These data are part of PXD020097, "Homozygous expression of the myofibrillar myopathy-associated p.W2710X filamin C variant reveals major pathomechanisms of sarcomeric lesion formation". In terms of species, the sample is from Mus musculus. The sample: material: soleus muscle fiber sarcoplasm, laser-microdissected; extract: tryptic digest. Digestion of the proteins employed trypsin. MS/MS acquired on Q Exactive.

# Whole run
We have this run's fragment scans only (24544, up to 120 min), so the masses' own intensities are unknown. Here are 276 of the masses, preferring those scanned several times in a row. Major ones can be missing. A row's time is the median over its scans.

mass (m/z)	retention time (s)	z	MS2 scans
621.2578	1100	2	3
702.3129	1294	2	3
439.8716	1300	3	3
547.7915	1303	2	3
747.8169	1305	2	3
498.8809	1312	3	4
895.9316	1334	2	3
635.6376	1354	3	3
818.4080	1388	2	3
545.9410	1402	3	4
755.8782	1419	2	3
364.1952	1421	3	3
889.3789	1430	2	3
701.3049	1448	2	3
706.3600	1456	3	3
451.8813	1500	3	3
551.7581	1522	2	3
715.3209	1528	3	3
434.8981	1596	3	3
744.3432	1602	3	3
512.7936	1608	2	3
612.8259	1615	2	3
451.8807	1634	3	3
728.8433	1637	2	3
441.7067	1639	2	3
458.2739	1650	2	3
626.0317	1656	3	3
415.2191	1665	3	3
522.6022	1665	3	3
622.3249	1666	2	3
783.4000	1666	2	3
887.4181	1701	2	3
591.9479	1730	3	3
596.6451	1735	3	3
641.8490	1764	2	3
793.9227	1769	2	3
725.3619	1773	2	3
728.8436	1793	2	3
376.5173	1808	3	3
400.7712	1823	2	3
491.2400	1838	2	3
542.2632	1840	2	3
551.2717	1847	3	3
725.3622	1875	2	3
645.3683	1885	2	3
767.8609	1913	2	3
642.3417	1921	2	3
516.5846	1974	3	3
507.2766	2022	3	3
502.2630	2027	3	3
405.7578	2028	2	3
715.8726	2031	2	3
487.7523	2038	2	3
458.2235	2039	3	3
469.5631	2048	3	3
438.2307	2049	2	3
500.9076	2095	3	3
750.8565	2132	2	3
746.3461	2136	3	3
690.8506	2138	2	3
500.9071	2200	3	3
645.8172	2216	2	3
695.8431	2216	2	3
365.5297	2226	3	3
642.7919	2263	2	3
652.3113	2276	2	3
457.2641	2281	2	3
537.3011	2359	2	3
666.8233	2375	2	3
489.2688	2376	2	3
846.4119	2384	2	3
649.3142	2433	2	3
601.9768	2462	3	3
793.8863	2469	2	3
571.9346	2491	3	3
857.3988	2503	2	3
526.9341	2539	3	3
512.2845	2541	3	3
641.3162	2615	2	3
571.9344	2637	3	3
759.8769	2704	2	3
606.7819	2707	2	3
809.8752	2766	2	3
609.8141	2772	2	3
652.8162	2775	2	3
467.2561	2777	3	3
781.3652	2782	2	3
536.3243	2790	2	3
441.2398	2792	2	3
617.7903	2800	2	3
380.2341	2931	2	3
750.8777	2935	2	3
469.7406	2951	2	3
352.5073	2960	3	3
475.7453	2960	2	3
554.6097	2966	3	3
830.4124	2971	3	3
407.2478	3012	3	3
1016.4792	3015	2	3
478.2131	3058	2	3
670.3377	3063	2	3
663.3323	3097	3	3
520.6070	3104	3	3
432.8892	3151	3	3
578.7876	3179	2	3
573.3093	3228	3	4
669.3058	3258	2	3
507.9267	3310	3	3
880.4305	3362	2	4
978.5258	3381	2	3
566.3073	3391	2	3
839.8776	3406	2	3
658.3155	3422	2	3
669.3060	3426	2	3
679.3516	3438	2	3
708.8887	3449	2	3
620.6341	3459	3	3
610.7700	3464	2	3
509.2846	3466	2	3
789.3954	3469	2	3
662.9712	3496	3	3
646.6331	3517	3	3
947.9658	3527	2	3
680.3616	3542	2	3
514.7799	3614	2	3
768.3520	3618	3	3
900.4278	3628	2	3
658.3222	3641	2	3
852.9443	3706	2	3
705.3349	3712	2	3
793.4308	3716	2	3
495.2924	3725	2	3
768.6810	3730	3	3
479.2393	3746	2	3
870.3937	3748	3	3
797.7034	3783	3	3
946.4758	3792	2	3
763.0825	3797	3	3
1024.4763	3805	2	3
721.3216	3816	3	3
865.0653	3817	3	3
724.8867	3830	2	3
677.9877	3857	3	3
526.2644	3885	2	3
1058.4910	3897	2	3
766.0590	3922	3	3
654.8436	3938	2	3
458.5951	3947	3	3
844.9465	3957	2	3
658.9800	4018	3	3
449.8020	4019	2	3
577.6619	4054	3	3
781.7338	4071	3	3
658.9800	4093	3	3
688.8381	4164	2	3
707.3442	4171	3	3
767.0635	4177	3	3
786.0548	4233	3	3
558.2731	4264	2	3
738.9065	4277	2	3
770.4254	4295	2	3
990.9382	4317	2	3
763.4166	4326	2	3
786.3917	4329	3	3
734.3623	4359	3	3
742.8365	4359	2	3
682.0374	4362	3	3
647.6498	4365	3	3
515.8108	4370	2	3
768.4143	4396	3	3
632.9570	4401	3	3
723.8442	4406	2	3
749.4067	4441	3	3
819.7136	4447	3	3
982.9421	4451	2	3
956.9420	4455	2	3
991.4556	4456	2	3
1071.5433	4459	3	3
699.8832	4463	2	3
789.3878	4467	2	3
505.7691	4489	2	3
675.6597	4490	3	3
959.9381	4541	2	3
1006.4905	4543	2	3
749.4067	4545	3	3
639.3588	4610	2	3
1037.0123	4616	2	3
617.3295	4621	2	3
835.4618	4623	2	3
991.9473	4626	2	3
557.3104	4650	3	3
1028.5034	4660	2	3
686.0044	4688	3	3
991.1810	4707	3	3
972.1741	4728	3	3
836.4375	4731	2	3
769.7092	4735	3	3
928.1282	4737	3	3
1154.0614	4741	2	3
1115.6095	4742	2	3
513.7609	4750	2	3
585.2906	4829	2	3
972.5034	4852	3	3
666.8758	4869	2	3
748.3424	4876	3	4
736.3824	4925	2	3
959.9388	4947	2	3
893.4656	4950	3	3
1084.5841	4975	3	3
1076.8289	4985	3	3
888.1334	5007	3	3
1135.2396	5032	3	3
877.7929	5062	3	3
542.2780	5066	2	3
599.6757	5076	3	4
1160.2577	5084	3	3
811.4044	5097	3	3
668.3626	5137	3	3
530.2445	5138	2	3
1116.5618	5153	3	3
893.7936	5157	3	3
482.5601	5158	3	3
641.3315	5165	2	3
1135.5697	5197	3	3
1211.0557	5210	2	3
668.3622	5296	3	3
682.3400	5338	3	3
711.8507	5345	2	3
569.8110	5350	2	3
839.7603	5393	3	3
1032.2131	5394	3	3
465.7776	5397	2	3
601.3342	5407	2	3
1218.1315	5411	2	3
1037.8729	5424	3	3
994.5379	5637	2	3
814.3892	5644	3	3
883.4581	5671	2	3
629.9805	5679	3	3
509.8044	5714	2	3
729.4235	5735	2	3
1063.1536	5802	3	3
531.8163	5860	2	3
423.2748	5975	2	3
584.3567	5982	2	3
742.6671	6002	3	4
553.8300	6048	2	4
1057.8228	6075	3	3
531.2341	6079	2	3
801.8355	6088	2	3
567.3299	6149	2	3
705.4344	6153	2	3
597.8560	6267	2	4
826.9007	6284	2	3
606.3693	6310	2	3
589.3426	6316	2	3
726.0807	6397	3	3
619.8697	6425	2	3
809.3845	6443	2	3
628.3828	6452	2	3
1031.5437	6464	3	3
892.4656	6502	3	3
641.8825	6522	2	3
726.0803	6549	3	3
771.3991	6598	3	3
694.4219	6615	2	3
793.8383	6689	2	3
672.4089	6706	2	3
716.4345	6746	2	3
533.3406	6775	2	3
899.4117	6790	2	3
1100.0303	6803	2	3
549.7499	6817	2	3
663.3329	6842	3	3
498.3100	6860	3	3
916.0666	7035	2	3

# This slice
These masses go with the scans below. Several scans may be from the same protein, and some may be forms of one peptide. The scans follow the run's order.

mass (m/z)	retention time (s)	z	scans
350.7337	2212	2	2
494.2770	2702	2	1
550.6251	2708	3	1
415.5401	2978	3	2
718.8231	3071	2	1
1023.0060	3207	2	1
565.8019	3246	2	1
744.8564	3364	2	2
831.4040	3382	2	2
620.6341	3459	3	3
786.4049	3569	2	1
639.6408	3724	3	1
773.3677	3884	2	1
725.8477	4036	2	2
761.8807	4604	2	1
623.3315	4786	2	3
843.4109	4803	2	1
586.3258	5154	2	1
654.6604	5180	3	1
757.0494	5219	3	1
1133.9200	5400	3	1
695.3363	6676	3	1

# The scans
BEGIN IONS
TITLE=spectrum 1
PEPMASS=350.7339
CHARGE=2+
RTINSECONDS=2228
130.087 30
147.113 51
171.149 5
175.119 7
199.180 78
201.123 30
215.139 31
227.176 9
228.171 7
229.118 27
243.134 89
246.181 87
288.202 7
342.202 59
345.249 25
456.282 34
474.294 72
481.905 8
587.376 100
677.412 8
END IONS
Likeliest peptide: no confident match

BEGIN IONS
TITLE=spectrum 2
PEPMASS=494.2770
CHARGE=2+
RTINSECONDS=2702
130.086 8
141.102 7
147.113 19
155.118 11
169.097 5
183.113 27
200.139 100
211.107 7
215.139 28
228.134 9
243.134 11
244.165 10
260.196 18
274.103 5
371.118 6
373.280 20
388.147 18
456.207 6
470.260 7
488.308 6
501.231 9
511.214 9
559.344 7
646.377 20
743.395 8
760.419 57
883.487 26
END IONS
Likeliest peptide: NLNSADLLK
Probability correct: 0.99
Next best: n/a
Peak labels: a2 200.139, y7 760.419, y6 646.377, y3 373.280, y1 147.113, y2 260.196, NSAD internal 388.147, b2 228.134, y1-NH3 130.086, y7-NH3 743.395, b2-NH3 211.107, y5 559.344, y4 488.308, SAD internal 274.103

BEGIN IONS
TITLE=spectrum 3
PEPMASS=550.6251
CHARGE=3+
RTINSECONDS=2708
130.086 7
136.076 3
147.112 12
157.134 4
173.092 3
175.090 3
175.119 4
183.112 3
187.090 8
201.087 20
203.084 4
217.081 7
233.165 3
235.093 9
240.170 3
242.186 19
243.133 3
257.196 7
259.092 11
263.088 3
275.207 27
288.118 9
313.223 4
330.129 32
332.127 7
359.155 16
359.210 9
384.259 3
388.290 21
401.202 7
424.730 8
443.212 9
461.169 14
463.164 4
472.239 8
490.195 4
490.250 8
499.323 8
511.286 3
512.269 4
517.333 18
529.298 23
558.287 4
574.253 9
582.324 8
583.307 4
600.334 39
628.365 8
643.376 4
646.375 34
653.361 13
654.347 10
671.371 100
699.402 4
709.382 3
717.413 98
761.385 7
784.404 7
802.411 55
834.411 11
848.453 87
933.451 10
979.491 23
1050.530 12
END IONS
Likeliest peptide: KAITDAAMMAEELKK
Probability correct: 0.99
Next best: n/a
Peak labels: b7 671.371, y6 717.413, y7 848.453, b8 802.411, b6 600.334, y5 646.375, AEE internal 330.129, y2 275.207, y8 979.491, b5 529.298, y3 388.290, AE internal 201.087, LK internal 242.186, y4 517.333, TDAA internal 359.155, MAEE internal 461.169, b7-H2O 653.361, y9 1050.530, y1 147.112, EE internal 259.092, b7-NH3 654.347, b9 933.451, TDA internal 288.118, AEEL internal 443.212, y6 2+ 359.210, MM-CO internal 235.093, b6-H2O 582.324, y5-H2O 628.365, y8 2+ 490.250, y4-H2O 499.323, y7 2+ 424.730, MAE internal 332.127, y2-H2O 257.196, b8-H2O 784.404, y14 2+ 761.385, y1-NH3 130.086, AITD internal 401.202, TD internal 217.081, b5-NH3 512.269, AM internal 203.084, b6-NH3 583.307, b3 313.223, MMAE internal 463.164, a7 643.376, y6-H2O 699.402, AM-CO internal 175.090, EL internal 243.133, b2-NH3 183.112, MM internal 263.088, AE-CO internal 173.092, b5-H2O 511.286

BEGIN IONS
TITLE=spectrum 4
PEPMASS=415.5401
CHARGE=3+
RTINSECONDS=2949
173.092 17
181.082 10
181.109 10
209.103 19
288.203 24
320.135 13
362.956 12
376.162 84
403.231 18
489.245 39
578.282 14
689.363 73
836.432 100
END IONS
Likeliest peptide: AEAHFSLVHYA
Probability correct: 0.90
Next best: n/a
Peak labels: y7 836.432, y6 689.363, y4 489.245, AH internal 209.103, a2 173.092, b10 2+ 578.282, AH-CO internal 181.109

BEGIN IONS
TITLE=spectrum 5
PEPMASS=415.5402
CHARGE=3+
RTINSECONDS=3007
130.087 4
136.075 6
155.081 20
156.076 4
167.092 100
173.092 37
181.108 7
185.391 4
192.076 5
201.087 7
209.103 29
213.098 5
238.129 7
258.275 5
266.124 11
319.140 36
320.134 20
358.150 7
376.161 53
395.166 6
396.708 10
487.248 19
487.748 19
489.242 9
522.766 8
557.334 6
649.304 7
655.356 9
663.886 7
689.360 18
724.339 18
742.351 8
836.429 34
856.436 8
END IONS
The same precursor as scan 4. Recurring here: that scan's y4, y6 and y7.
Likeliest peptide: AEAHFSLVHYA
Probability correct: 0.99
Next best: n/a
Peak labels: a2 173.092, y7 836.429, b9-H2O 2+ 487.748, y8 2+ 487.248, y6 689.360, y4 489.242, y9 2+ 522.766, b2 201.087, immonium Y 136.075

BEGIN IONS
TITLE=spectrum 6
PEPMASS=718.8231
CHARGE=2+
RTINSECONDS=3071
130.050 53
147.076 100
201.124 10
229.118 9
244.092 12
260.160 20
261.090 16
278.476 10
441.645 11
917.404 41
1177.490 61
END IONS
Likeliest peptide: KMEGDLNEMEIQ
Probability correct: 0.80
Next best: something else (prob. 0.20)
Peak labels: y1 147.076, b10 1177.490, y1-NH3 130.050, b8 917.404, y2 260.160, ME internal 261.090, NE internal 244.092, DL-CO internal 201.124, DL internal 229.118

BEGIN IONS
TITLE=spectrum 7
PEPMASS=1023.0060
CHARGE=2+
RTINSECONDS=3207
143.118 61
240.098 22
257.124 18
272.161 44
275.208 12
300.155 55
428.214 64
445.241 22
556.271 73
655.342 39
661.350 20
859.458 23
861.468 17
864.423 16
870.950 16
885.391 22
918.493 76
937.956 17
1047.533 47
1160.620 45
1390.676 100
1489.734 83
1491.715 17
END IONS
Likeliest peptide: [+57.0215]-LEQQVDDLEGSLEQEKK
Probability correct: 0.90
Next best: n/a
Peak labels: y12 1390.676, y13 1489.734, y8 918.493, b4 556.271, b3 428.214, a1 143.118, b2 300.155, y9 1047.533, y10 1160.620, a2 272.161, b5 655.342, b7 885.391, y5 661.350, QQ internal 257.124, y16 2+ 937.956, y7 861.468, y15-H2O 2+ 864.423, y2 275.208

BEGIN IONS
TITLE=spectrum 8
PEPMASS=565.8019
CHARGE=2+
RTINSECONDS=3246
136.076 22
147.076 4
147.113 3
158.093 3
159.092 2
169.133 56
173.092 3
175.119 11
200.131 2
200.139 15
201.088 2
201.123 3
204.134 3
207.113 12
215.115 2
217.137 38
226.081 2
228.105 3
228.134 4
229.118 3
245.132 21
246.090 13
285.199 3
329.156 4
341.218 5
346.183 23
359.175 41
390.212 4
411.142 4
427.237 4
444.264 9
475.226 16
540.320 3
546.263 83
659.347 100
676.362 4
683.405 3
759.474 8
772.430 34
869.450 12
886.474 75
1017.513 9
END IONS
Likeliest peptide: LMNLLAENGR
Probability correct: 0.99
Next best: n/a
Peak labels: y6 659.347, y5 546.263, y8 886.474, b3 359.175, a2 217.137, y7 772.430, y3 346.183, b2 245.132, y4 475.226, NL-CO internal 200.139, MN internal 246.090, y8-NH3 869.450, y1 175.119, y9 1017.513, NLL internal 341.218, y3-NH3 329.156, NL internal 228.134, AE-CO internal 173.092, y1-NH3 158.093, y2-NH3 215.115, AE internal 201.088

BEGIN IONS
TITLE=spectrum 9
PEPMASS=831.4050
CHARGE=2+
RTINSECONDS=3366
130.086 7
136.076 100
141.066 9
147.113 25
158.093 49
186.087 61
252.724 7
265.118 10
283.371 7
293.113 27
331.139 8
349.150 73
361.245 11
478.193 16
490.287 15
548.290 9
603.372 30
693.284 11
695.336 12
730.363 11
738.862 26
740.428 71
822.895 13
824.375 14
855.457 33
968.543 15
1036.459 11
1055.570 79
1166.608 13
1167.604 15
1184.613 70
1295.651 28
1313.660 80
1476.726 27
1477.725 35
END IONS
Likeliest peptide: NAYEESLDHLETLK
Probability correct: 0.99
Next best: n/a
Peak labels: immonium Y 136.076, y11 1313.660, y9 1055.570, b3 349.150, y6 740.428, y10 1184.613, b2 186.087, a2 158.093, y12 M+1 1477.725, y7 855.457, y5 603.372, y11-H2O 1295.651, YE internal 293.113, y12 1476.726, y12 2+ 738.862, y1 147.113, b4 478.193, y8 968.543, y10-H2O M+1 1167.604, y4 490.287, y10-H2O 1166.608, precursor-NH3 2+ 822.895, y3 361.245, YE-CO internal 265.118, b3-H2O 331.139, y1-NH3 130.086

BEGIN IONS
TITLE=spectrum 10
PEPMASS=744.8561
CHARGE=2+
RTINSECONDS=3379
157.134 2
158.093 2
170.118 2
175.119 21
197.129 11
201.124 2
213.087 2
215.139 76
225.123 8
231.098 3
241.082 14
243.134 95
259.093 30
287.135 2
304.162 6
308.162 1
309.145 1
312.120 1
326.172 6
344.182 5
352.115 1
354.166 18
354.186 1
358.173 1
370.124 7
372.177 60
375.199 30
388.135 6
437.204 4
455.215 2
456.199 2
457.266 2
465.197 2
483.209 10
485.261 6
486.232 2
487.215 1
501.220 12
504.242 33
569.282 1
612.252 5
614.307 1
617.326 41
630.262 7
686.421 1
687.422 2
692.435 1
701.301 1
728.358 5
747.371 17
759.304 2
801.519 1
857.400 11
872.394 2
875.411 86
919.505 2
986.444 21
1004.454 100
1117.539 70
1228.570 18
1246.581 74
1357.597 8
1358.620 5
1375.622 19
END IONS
Likeliest peptide: IEELEEEIEAER
Probability correct: 0.50
Next best: IEELEEELEAER (prob. 0.50)
These differ only by I and L, which have the same mass.
Peak labels for the leading candidate: y8 1004.454, b2 243.134, y7 875.411, a2 215.139, y10 1246.581, y9 1117.539, b3 372.177, y5 617.326, y4 504.242, y3 375.199, EE internal 259.093, y1 175.119, y8-H2O 986.444, y11 1375.622, y10-H2O 1228.570, b3-H2O 354.166, EE-H2O internal 241.082, EELE internal 501.220, y7-H2O 857.400, b2-H2O 225.123, EEE-H2O internal 370.124, y2 304.162, EEE internal 388.135, b4 485.261, y6-H2O 728.358, a3 344.182, EE-CO internal 231.098, y1-NH3 158.093, y4-H2O 486.232, b7 872.394, a4 457.266, y2-NH3 287.135, y3-NH3 358.173, b5 614.307, y4-NH3 487.215

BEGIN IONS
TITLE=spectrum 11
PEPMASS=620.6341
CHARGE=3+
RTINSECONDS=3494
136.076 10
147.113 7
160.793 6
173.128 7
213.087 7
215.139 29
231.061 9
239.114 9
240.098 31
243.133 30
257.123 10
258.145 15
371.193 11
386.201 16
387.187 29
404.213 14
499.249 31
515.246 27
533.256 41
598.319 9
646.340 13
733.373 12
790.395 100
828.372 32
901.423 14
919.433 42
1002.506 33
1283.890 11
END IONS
Likeliest peptide: LEQQVDDLEGSLEQEK
Probability correct: 0.99
Next best: n/a
Peak labels: y7 790.395, y8 919.433, y4 533.256, b7 828.372, b4 499.249, b2 243.133, a2 215.139, y3-NH3 387.187, y4-H2O 515.246, y3-H2O 386.201, y2-H2O 258.145, y8-H2O 901.423, y3 404.213, y5 646.340, y6 733.373, b3 371.193, QQ internal 257.123, b5 598.319, DD internal 231.061, y1 147.113

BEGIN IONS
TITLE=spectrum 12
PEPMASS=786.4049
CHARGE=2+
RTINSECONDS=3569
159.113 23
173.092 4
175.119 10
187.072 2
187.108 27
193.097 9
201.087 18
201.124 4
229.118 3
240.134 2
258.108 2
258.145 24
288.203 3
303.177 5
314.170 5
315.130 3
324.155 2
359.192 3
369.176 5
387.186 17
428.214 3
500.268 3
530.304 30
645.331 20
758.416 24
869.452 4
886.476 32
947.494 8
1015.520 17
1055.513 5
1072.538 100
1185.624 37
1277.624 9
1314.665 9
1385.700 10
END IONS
Likeliest peptide: SVAELGEQIDNLQR
Probability correct: 0.99
Next best: n/a
Peak labels: y9 1072.538, y10 1185.624, y7 886.476, y4 530.304, b2 187.108, b3 258.145, y6 758.416, a2 159.113, y5 645.331, AE internal 201.087, y8 1015.520, b4 387.186, y1 175.119, y12 1385.700, y11 1314.665, y9-NH3 1055.513, AEL internal 314.170, y2 303.177, b4-H2O 369.176, y7-NH3 869.452, AE-CO internal 173.092, ID-CO internal 201.124, LGEQ internal 428.214, b5 500.268, ID internal 229.118, GEQ internal 315.130, a4 359.192, EQ internal 258.108, b3-H2O 240.134, GE internal 187.072

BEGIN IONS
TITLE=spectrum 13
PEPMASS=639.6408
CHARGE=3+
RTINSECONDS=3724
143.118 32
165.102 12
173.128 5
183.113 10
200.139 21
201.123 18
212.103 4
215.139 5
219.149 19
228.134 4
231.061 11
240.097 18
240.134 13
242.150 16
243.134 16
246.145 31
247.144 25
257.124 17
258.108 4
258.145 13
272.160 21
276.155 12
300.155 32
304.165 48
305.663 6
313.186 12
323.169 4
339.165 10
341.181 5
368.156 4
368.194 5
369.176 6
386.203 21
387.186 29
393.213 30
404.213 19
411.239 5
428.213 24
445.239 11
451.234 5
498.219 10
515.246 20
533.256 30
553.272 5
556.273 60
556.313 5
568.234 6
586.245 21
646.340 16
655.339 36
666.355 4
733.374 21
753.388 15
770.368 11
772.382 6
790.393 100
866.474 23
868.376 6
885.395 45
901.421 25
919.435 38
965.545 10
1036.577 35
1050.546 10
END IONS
Against scan 11, the neutral mass is about 57.02 Da heavier. The peaks in common include scan 11's y3, y4, y5, y6, y7 and y8. Shifted by that mass: that scan's b2 to 300.155, b3 to 428.213, b4 to 556.273, b5 to 655.339, b7 to 885.395.
Likeliest peptide: [+57.0215]-LEQQVDDLEGSLEQEK
Probability correct: 0.75
Next best: something else (prob. 0.25)
Peak labels: y7 790.393, b4 556.273, b7 885.395, y8 919.435, b5 655.339, a1 143.118, b2 300.155, y4 533.256, y3-NH3 387.186, y8-H2O 901.421, b3 428.213, QV-CO internal 200.139, y3-H2O 386.203, a2 272.160, y6 733.374, y4-H2O 515.246, y3 404.213, EQ-H2O internal 240.097, SL internal 201.123, QQ internal 257.124, y5 646.340, LE internal 243.134, y2-H2O 258.145, y2 276.155, b6 770.368, DD internal 231.061, SL-H2O internal 183.113, b7-NH3 868.376, y7-H2O 772.382, LE-CO internal 215.139, SL-CO internal 173.128, EQ internal 258.108, QV internal 228.134

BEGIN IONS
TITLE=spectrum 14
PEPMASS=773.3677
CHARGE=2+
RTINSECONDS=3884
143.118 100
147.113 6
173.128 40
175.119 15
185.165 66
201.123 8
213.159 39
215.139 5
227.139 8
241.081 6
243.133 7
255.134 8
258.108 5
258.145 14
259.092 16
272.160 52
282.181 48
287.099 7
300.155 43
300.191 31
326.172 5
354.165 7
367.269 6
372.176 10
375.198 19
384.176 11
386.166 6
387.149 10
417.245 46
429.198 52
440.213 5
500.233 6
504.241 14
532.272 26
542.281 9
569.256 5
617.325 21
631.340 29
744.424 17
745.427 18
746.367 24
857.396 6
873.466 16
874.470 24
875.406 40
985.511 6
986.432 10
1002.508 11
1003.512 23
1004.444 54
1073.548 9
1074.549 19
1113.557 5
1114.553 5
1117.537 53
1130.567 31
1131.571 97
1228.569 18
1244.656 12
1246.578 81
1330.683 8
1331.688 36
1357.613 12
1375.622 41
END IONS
Likeliest peptide: [+57.0215]-IEELEEEIEAER
Probability correct: 0.45
Next best: [+57.0215]-IEELEEELEAER (prob. 0.45); something else (prob. 0.10)
These differ only by I and L, which have the same mass.
Peak labels for the leading candidate: a1 143.118, y10 1246.578, y8 1004.444, y9 1117.537, b3 429.198, a2 272.160, b2 300.155, y11 1375.622, y7 875.406, y6 746.367, y5 617.325, y3 375.198, y10-H2O 1228.569, EE internal 259.092, y1 175.119, y4 504.241, y11-H2O 1357.613, EEL internal 372.176, y8-H2O 986.432, b4 542.281, EEL-H2O internal 354.165, EL internal 243.133, EE-H2O internal 241.081, y7-H2O 857.396, EL-CO internal 215.139

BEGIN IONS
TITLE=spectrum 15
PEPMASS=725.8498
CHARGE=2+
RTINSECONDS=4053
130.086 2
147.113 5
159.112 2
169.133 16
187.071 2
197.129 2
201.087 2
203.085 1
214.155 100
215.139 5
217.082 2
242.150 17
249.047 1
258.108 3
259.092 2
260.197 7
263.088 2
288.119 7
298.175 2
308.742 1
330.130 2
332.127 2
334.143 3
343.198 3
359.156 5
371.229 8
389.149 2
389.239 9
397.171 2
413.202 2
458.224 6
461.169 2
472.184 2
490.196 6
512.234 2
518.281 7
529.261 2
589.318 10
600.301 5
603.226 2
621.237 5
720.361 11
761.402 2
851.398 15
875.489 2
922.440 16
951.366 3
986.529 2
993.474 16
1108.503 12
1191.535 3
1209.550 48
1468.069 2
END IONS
Likeliest peptide: [+57.0215]-AITDAAMMAEELK
Probability correct: 0.50
Next best: something else (prob. 0.50)
Peak labels: a2 214.155, y11 1209.550, b2 242.150, y8 922.440, y9 993.474, y7 851.398, y10 1108.503, y6 720.361, y5 589.318, y3 389.239, y3-H2O 371.229, TDA internal 288.119, y4 518.281, y2 260.197, b4 458.224, TDAA internal 359.156, y1 147.113, b6 600.301, IT internal 215.139, y11-H2O 1191.535, b3 343.198, DAA internal 258.108, b5 529.261, AE internal 201.087, TD internal 217.082, y1-NH3 130.086, EE internal 259.092, MAEE internal 461.169, IT-H2O internal 197.129, MM internal 263.088, DAAM internal 389.149, DA internal 187.071, AEE internal 330.130, MAE internal 332.127, AM internal 203.085

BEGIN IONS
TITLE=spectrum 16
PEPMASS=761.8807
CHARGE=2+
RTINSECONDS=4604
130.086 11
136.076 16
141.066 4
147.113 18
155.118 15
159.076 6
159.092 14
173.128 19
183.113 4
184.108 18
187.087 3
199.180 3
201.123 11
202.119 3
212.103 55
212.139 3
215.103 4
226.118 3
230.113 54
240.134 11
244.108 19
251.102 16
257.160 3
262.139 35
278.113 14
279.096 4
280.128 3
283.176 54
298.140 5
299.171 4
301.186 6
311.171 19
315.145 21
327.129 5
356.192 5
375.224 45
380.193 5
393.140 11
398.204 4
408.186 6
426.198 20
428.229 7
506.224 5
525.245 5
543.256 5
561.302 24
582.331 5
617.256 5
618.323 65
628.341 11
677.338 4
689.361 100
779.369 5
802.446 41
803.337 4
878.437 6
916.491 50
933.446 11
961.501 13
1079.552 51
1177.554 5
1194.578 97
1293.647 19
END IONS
Likeliest peptide: AGTVDYNIAGWLDK
Probability correct: 0.99
Next best: n/a
Peak labels: y6 689.361, y10 1194.578, y5 618.323, b3-H2O 212.103, b3 230.113, y9 1079.552, y8 916.491, y3 375.224, y7 802.446, y2 262.139, y4 561.302, AGW internal 315.145, b5-H2O 426.198, TV-CO internal 173.128, y11 1293.647, b4-H2O 311.171, GW internal 244.108, y1 147.113, immonium Y 136.076, DY-CO internal 251.102, YN internal 278.113, immonium W 159.092, y1-NH3 130.086, DYN internal 393.140, TV internal 201.123, IAGW internal 428.229, GT internal 159.076, DYNI internal 506.224, y10-NH3 1177.554, NIAG internal 356.192, VD internal 215.103, GT-H2O internal 141.066, DY internal 279.096, TV-H2O internal 183.113, NIA internal 299.171, a3 202.119

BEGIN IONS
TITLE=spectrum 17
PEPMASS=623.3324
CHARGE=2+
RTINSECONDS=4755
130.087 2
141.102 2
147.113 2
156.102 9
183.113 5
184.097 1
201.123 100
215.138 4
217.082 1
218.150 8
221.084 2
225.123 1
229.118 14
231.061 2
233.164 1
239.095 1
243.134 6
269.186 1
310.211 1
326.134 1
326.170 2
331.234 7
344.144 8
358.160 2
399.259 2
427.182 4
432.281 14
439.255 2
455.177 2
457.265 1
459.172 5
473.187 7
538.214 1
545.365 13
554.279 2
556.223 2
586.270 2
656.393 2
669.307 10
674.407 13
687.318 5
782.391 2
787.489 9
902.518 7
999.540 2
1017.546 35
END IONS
Likeliest peptide: DIDDLELTLAK
Probability correct: 0.99
Next best: n/a
Peak labels: a2 201.123, y9 1017.546, y4 432.281, b2 229.118, y5 545.365, y6 674.407, y7 787.489, b3 344.144, y2 218.150, DDLE internal 473.187, y8 902.518, y3 331.234, LE internal 243.134, b4 459.172, LT internal 215.138, DLE internal 358.160, DD internal 231.061, y1 147.113, y1-NH3 130.087, y9-H2O 999.540, y6-H2O 656.393, LTLA internal 399.259, LE-H2O internal 225.123, LELT internal 457.265, b3-H2O 326.134

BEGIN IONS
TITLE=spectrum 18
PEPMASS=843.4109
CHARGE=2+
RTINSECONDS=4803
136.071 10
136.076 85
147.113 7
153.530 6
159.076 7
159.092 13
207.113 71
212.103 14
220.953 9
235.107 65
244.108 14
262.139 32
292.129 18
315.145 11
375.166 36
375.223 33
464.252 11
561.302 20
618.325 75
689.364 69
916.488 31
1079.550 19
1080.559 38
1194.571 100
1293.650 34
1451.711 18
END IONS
Against scan 16, this peptide measures about 163.06 Da heavier. Recurring here: that scan's y3, y4, y5, y6, y8, y9, y10 and y11.
Likeliest peptide: YAGTVDYNIAGWLDK
Probability correct: 0.99
Next best: n/a
Peak labels: y10 1194.571, immonium Y 136.076, y5 618.325, a2 207.113, y6 689.364, b2 235.107, b4-H2O 375.166, y11 1293.650, y3 375.223, y2 262.139, y8 916.488, y4 561.302, y9 1079.550, y13 1451.711, b3 292.129, GW internal 244.108, immonium W 159.092, AGW internal 315.145, y1 147.113, GT internal 159.076

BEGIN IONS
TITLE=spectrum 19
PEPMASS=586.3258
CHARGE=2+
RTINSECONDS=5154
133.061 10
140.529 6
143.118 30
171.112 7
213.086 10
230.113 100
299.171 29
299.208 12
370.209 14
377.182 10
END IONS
Likeliest peptide: GLQAVGVGIFPN
Probability correct: 0.99
Next best: n/a
Peak labels: y2 230.113, a2 143.118, b3 299.171, b4 370.209, y2-NH3 213.086, y3 377.182, y1 133.061, b2 171.112

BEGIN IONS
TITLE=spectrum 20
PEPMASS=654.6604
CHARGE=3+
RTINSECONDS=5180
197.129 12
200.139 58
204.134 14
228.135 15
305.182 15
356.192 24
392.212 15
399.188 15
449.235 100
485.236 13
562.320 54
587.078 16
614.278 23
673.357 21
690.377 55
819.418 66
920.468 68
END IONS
Likeliest peptide: NLQEEISDLTEQLGSTGK
Probability correct: 0.99
Next best: n/a
Peak labels: y5 449.235, y9 920.468, y8 819.418, a2 200.139, y7 690.377, y6 562.320, b3 356.192, b5 614.278, y7-NH3 673.357, y4 392.212, b2 228.135, y3 305.182, y2 204.134, b4 485.236

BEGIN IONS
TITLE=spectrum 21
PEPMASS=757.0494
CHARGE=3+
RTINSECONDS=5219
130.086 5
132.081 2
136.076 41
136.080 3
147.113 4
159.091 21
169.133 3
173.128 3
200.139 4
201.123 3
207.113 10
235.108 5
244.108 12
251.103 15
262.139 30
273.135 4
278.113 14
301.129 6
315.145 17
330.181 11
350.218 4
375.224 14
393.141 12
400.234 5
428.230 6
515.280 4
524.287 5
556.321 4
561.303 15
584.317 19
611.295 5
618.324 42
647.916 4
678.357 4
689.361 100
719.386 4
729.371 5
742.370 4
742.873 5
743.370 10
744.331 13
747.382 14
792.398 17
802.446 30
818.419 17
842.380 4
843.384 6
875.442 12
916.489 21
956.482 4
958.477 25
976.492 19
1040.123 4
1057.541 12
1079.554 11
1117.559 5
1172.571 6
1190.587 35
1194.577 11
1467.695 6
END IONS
Against scan 18, this peptide measures about 583.32 Da heavier. Recurring here: scan 18's y2, y3, y4, y5, y6, y8, y9 and y10. Shifted by that mass: scan 18's b2 to 818.419 (b7 here), b3 to 875.442 (b8 here).
Likeliest peptide: FSLVHYAGTVDYNIAGWLDK
Probability correct: 0.99
Next best: n/a
Peak labels: y6 689.361, y5 618.324, immonium Y 136.076, b11 1190.587, y2 262.139, y7 802.446, b9-H2O 958.477, immonium W 159.091, y8 916.489, b9 976.492, b5 584.317, AGW internal 315.145, b7 818.419, y4 561.303, y3 375.224, YN internal 278.113, b6 747.382, b8 875.442, GW internal 244.108, DYN internal 393.141, b10-H2O 1057.541, y10 1194.577, b3-H2O 330.181, y9 1079.554, a2 207.113, HY internal 301.129, b11-H2O 1172.571, IAGW internal 428.230, b13 1467.695, y1-NH3 130.086, b6-H2O 729.371, b2 235.108, a6 719.386, LVH internal 350.218, a5 556.321, HY-CO internal 273.135, y1 147.113, SL-CO internal 173.128, SL internal 201.123

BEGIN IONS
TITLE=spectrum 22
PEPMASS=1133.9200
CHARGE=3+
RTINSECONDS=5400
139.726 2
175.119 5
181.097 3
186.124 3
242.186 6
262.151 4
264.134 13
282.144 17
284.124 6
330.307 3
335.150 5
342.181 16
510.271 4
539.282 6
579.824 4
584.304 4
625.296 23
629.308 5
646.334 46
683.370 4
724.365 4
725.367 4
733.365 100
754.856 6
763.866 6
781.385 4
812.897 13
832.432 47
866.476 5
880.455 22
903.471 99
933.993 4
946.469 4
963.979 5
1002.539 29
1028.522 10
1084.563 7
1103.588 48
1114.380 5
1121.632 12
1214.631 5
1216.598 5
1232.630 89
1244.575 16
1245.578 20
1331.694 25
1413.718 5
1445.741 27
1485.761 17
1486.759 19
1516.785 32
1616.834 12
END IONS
Likeliest peptide: LKPPFPADVGVFGC[+57.0215]PTTVANVETVAVSPTIC[+57.0215]R
Probability correct: 0.99
Next best: n/a
Peak labels: y6 733.365, y8 903.471, y11 1232.630, y10 1103.588, y7 832.432, y5 646.334, y14 1516.785, y9 1002.539, y13 1445.741, y12 1331.694, PPFPAD internal 625.296, b14 M+1 1486.759, b14 1485.761, PPF internal 342.181, b11 1121.632, b21 2+ 1084.563, b2 242.186, PAD internal 284.124, PADVGV internal 539.282, y5-NH3 629.308, y2 335.150, y1 175.119, b8 866.476, PTTVAN internal 584.304, PPFPA internal 510.271

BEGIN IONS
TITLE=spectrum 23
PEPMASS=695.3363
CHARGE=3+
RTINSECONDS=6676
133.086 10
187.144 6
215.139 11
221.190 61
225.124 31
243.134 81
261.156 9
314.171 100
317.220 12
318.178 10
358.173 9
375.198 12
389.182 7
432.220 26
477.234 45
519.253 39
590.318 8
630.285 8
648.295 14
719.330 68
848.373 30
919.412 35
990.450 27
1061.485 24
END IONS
Likeliest peptide: [+27.9949]-TLAYLFSGAAAAAEAESGGGGGK
Probability correct: 0.90
Next best: n/a
Peak labels: b3 314.171, b2 243.134, y9 719.330, b4 477.234, y7 519.253, y11 919.412, b2-H2O 225.124, y10 848.373, y12 990.450, y6 432.220, y13 1061.485, y8 648.295, y5 375.198, a2 215.139, y4 318.178, y3 261.156, y5-NH3 358.173, y8-H2O 630.285, b5 590.318

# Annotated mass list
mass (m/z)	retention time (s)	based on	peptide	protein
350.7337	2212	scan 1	unknown	-
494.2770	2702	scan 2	NLNSADLLK	Myh1
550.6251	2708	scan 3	KAITDAAMMAEELKK	Myh7 (or a close relative)
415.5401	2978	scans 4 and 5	AEAHFSLVHYA	Myh4 (or a close relative)
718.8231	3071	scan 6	KMEGDLNEMEIQ (uncertain)	Myh7 (or a close relative), if the peptide is right
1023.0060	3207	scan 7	[+57.0215]-LEQQVDDLEGSLEQEKK	Myh7 (or a close relative)
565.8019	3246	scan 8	LMNLLAENGR	Atp5po
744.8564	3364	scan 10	IEELEEEIEAER (I or L uncertain)	Myh7 (or a close relative)
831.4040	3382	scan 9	NAYEESLDHLETLK	Myh1
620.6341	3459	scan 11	LEQQVDDLEGSLEQEK	Myh7 (or a close relative)
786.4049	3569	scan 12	SVAELGEQIDNLQR	Myh7 (or a close relative)
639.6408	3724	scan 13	[+57.0215]-LEQQVDDLEGSLEQEK (uncertain)	Myh7 (or a close relative), if the peptide is right
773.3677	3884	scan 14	[+57.0215]-IEELEEEIEAER (I or L uncertain)	Myh7 (or a close relative)
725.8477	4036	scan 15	[+57.0215]-AITDAAMMAEELK (uncertain)	Myh7 (or a close relative), if the peptide is right
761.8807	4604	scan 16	AGTVDYNIAGWLDK	Myh1
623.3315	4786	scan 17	DIDDLELTLAK	Myh7 (or a close relative)
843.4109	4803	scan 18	YAGTVDYNIAGWLDK	Myh1
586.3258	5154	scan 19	GLQAVGVGIFPN	Smyd1
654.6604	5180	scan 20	NLQEEISDLTEQLGSTGK	Myh7
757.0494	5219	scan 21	FSLVHYAGTVDYNIAGWLDK	Myh1
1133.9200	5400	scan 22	LKPPFPADVGVFGC[+57.0215]PTTVANVETVAVSPTIC[+57.0215]R	Ndufv1
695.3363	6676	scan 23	[+27.9949]-TLAYLFSGAAAAAEAESGGGGGK	Myh1

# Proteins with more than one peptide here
- Scans 2, 9, 16, 18, 21 and 23: 6 peptides of Myosin-1 (Myh1, Q5SX40). These scans cover residues 392-400, 580-599, 619-641 and 1493-1506 of its 1942 residues.
- Scans 3, 7, 10, 11, 12, 14, 17 and 20: 7 peptides of Myosin-7 (Myh7, Q91Z83). These scans cover residues 953-963, 1027-1043, 1115-1126, 1199-1212, 1504-1521 and 1757-1771 of its 1935 residues. 6 of the peptides could also come from a close relative. Scans 6, 13 and 15 may belong here too.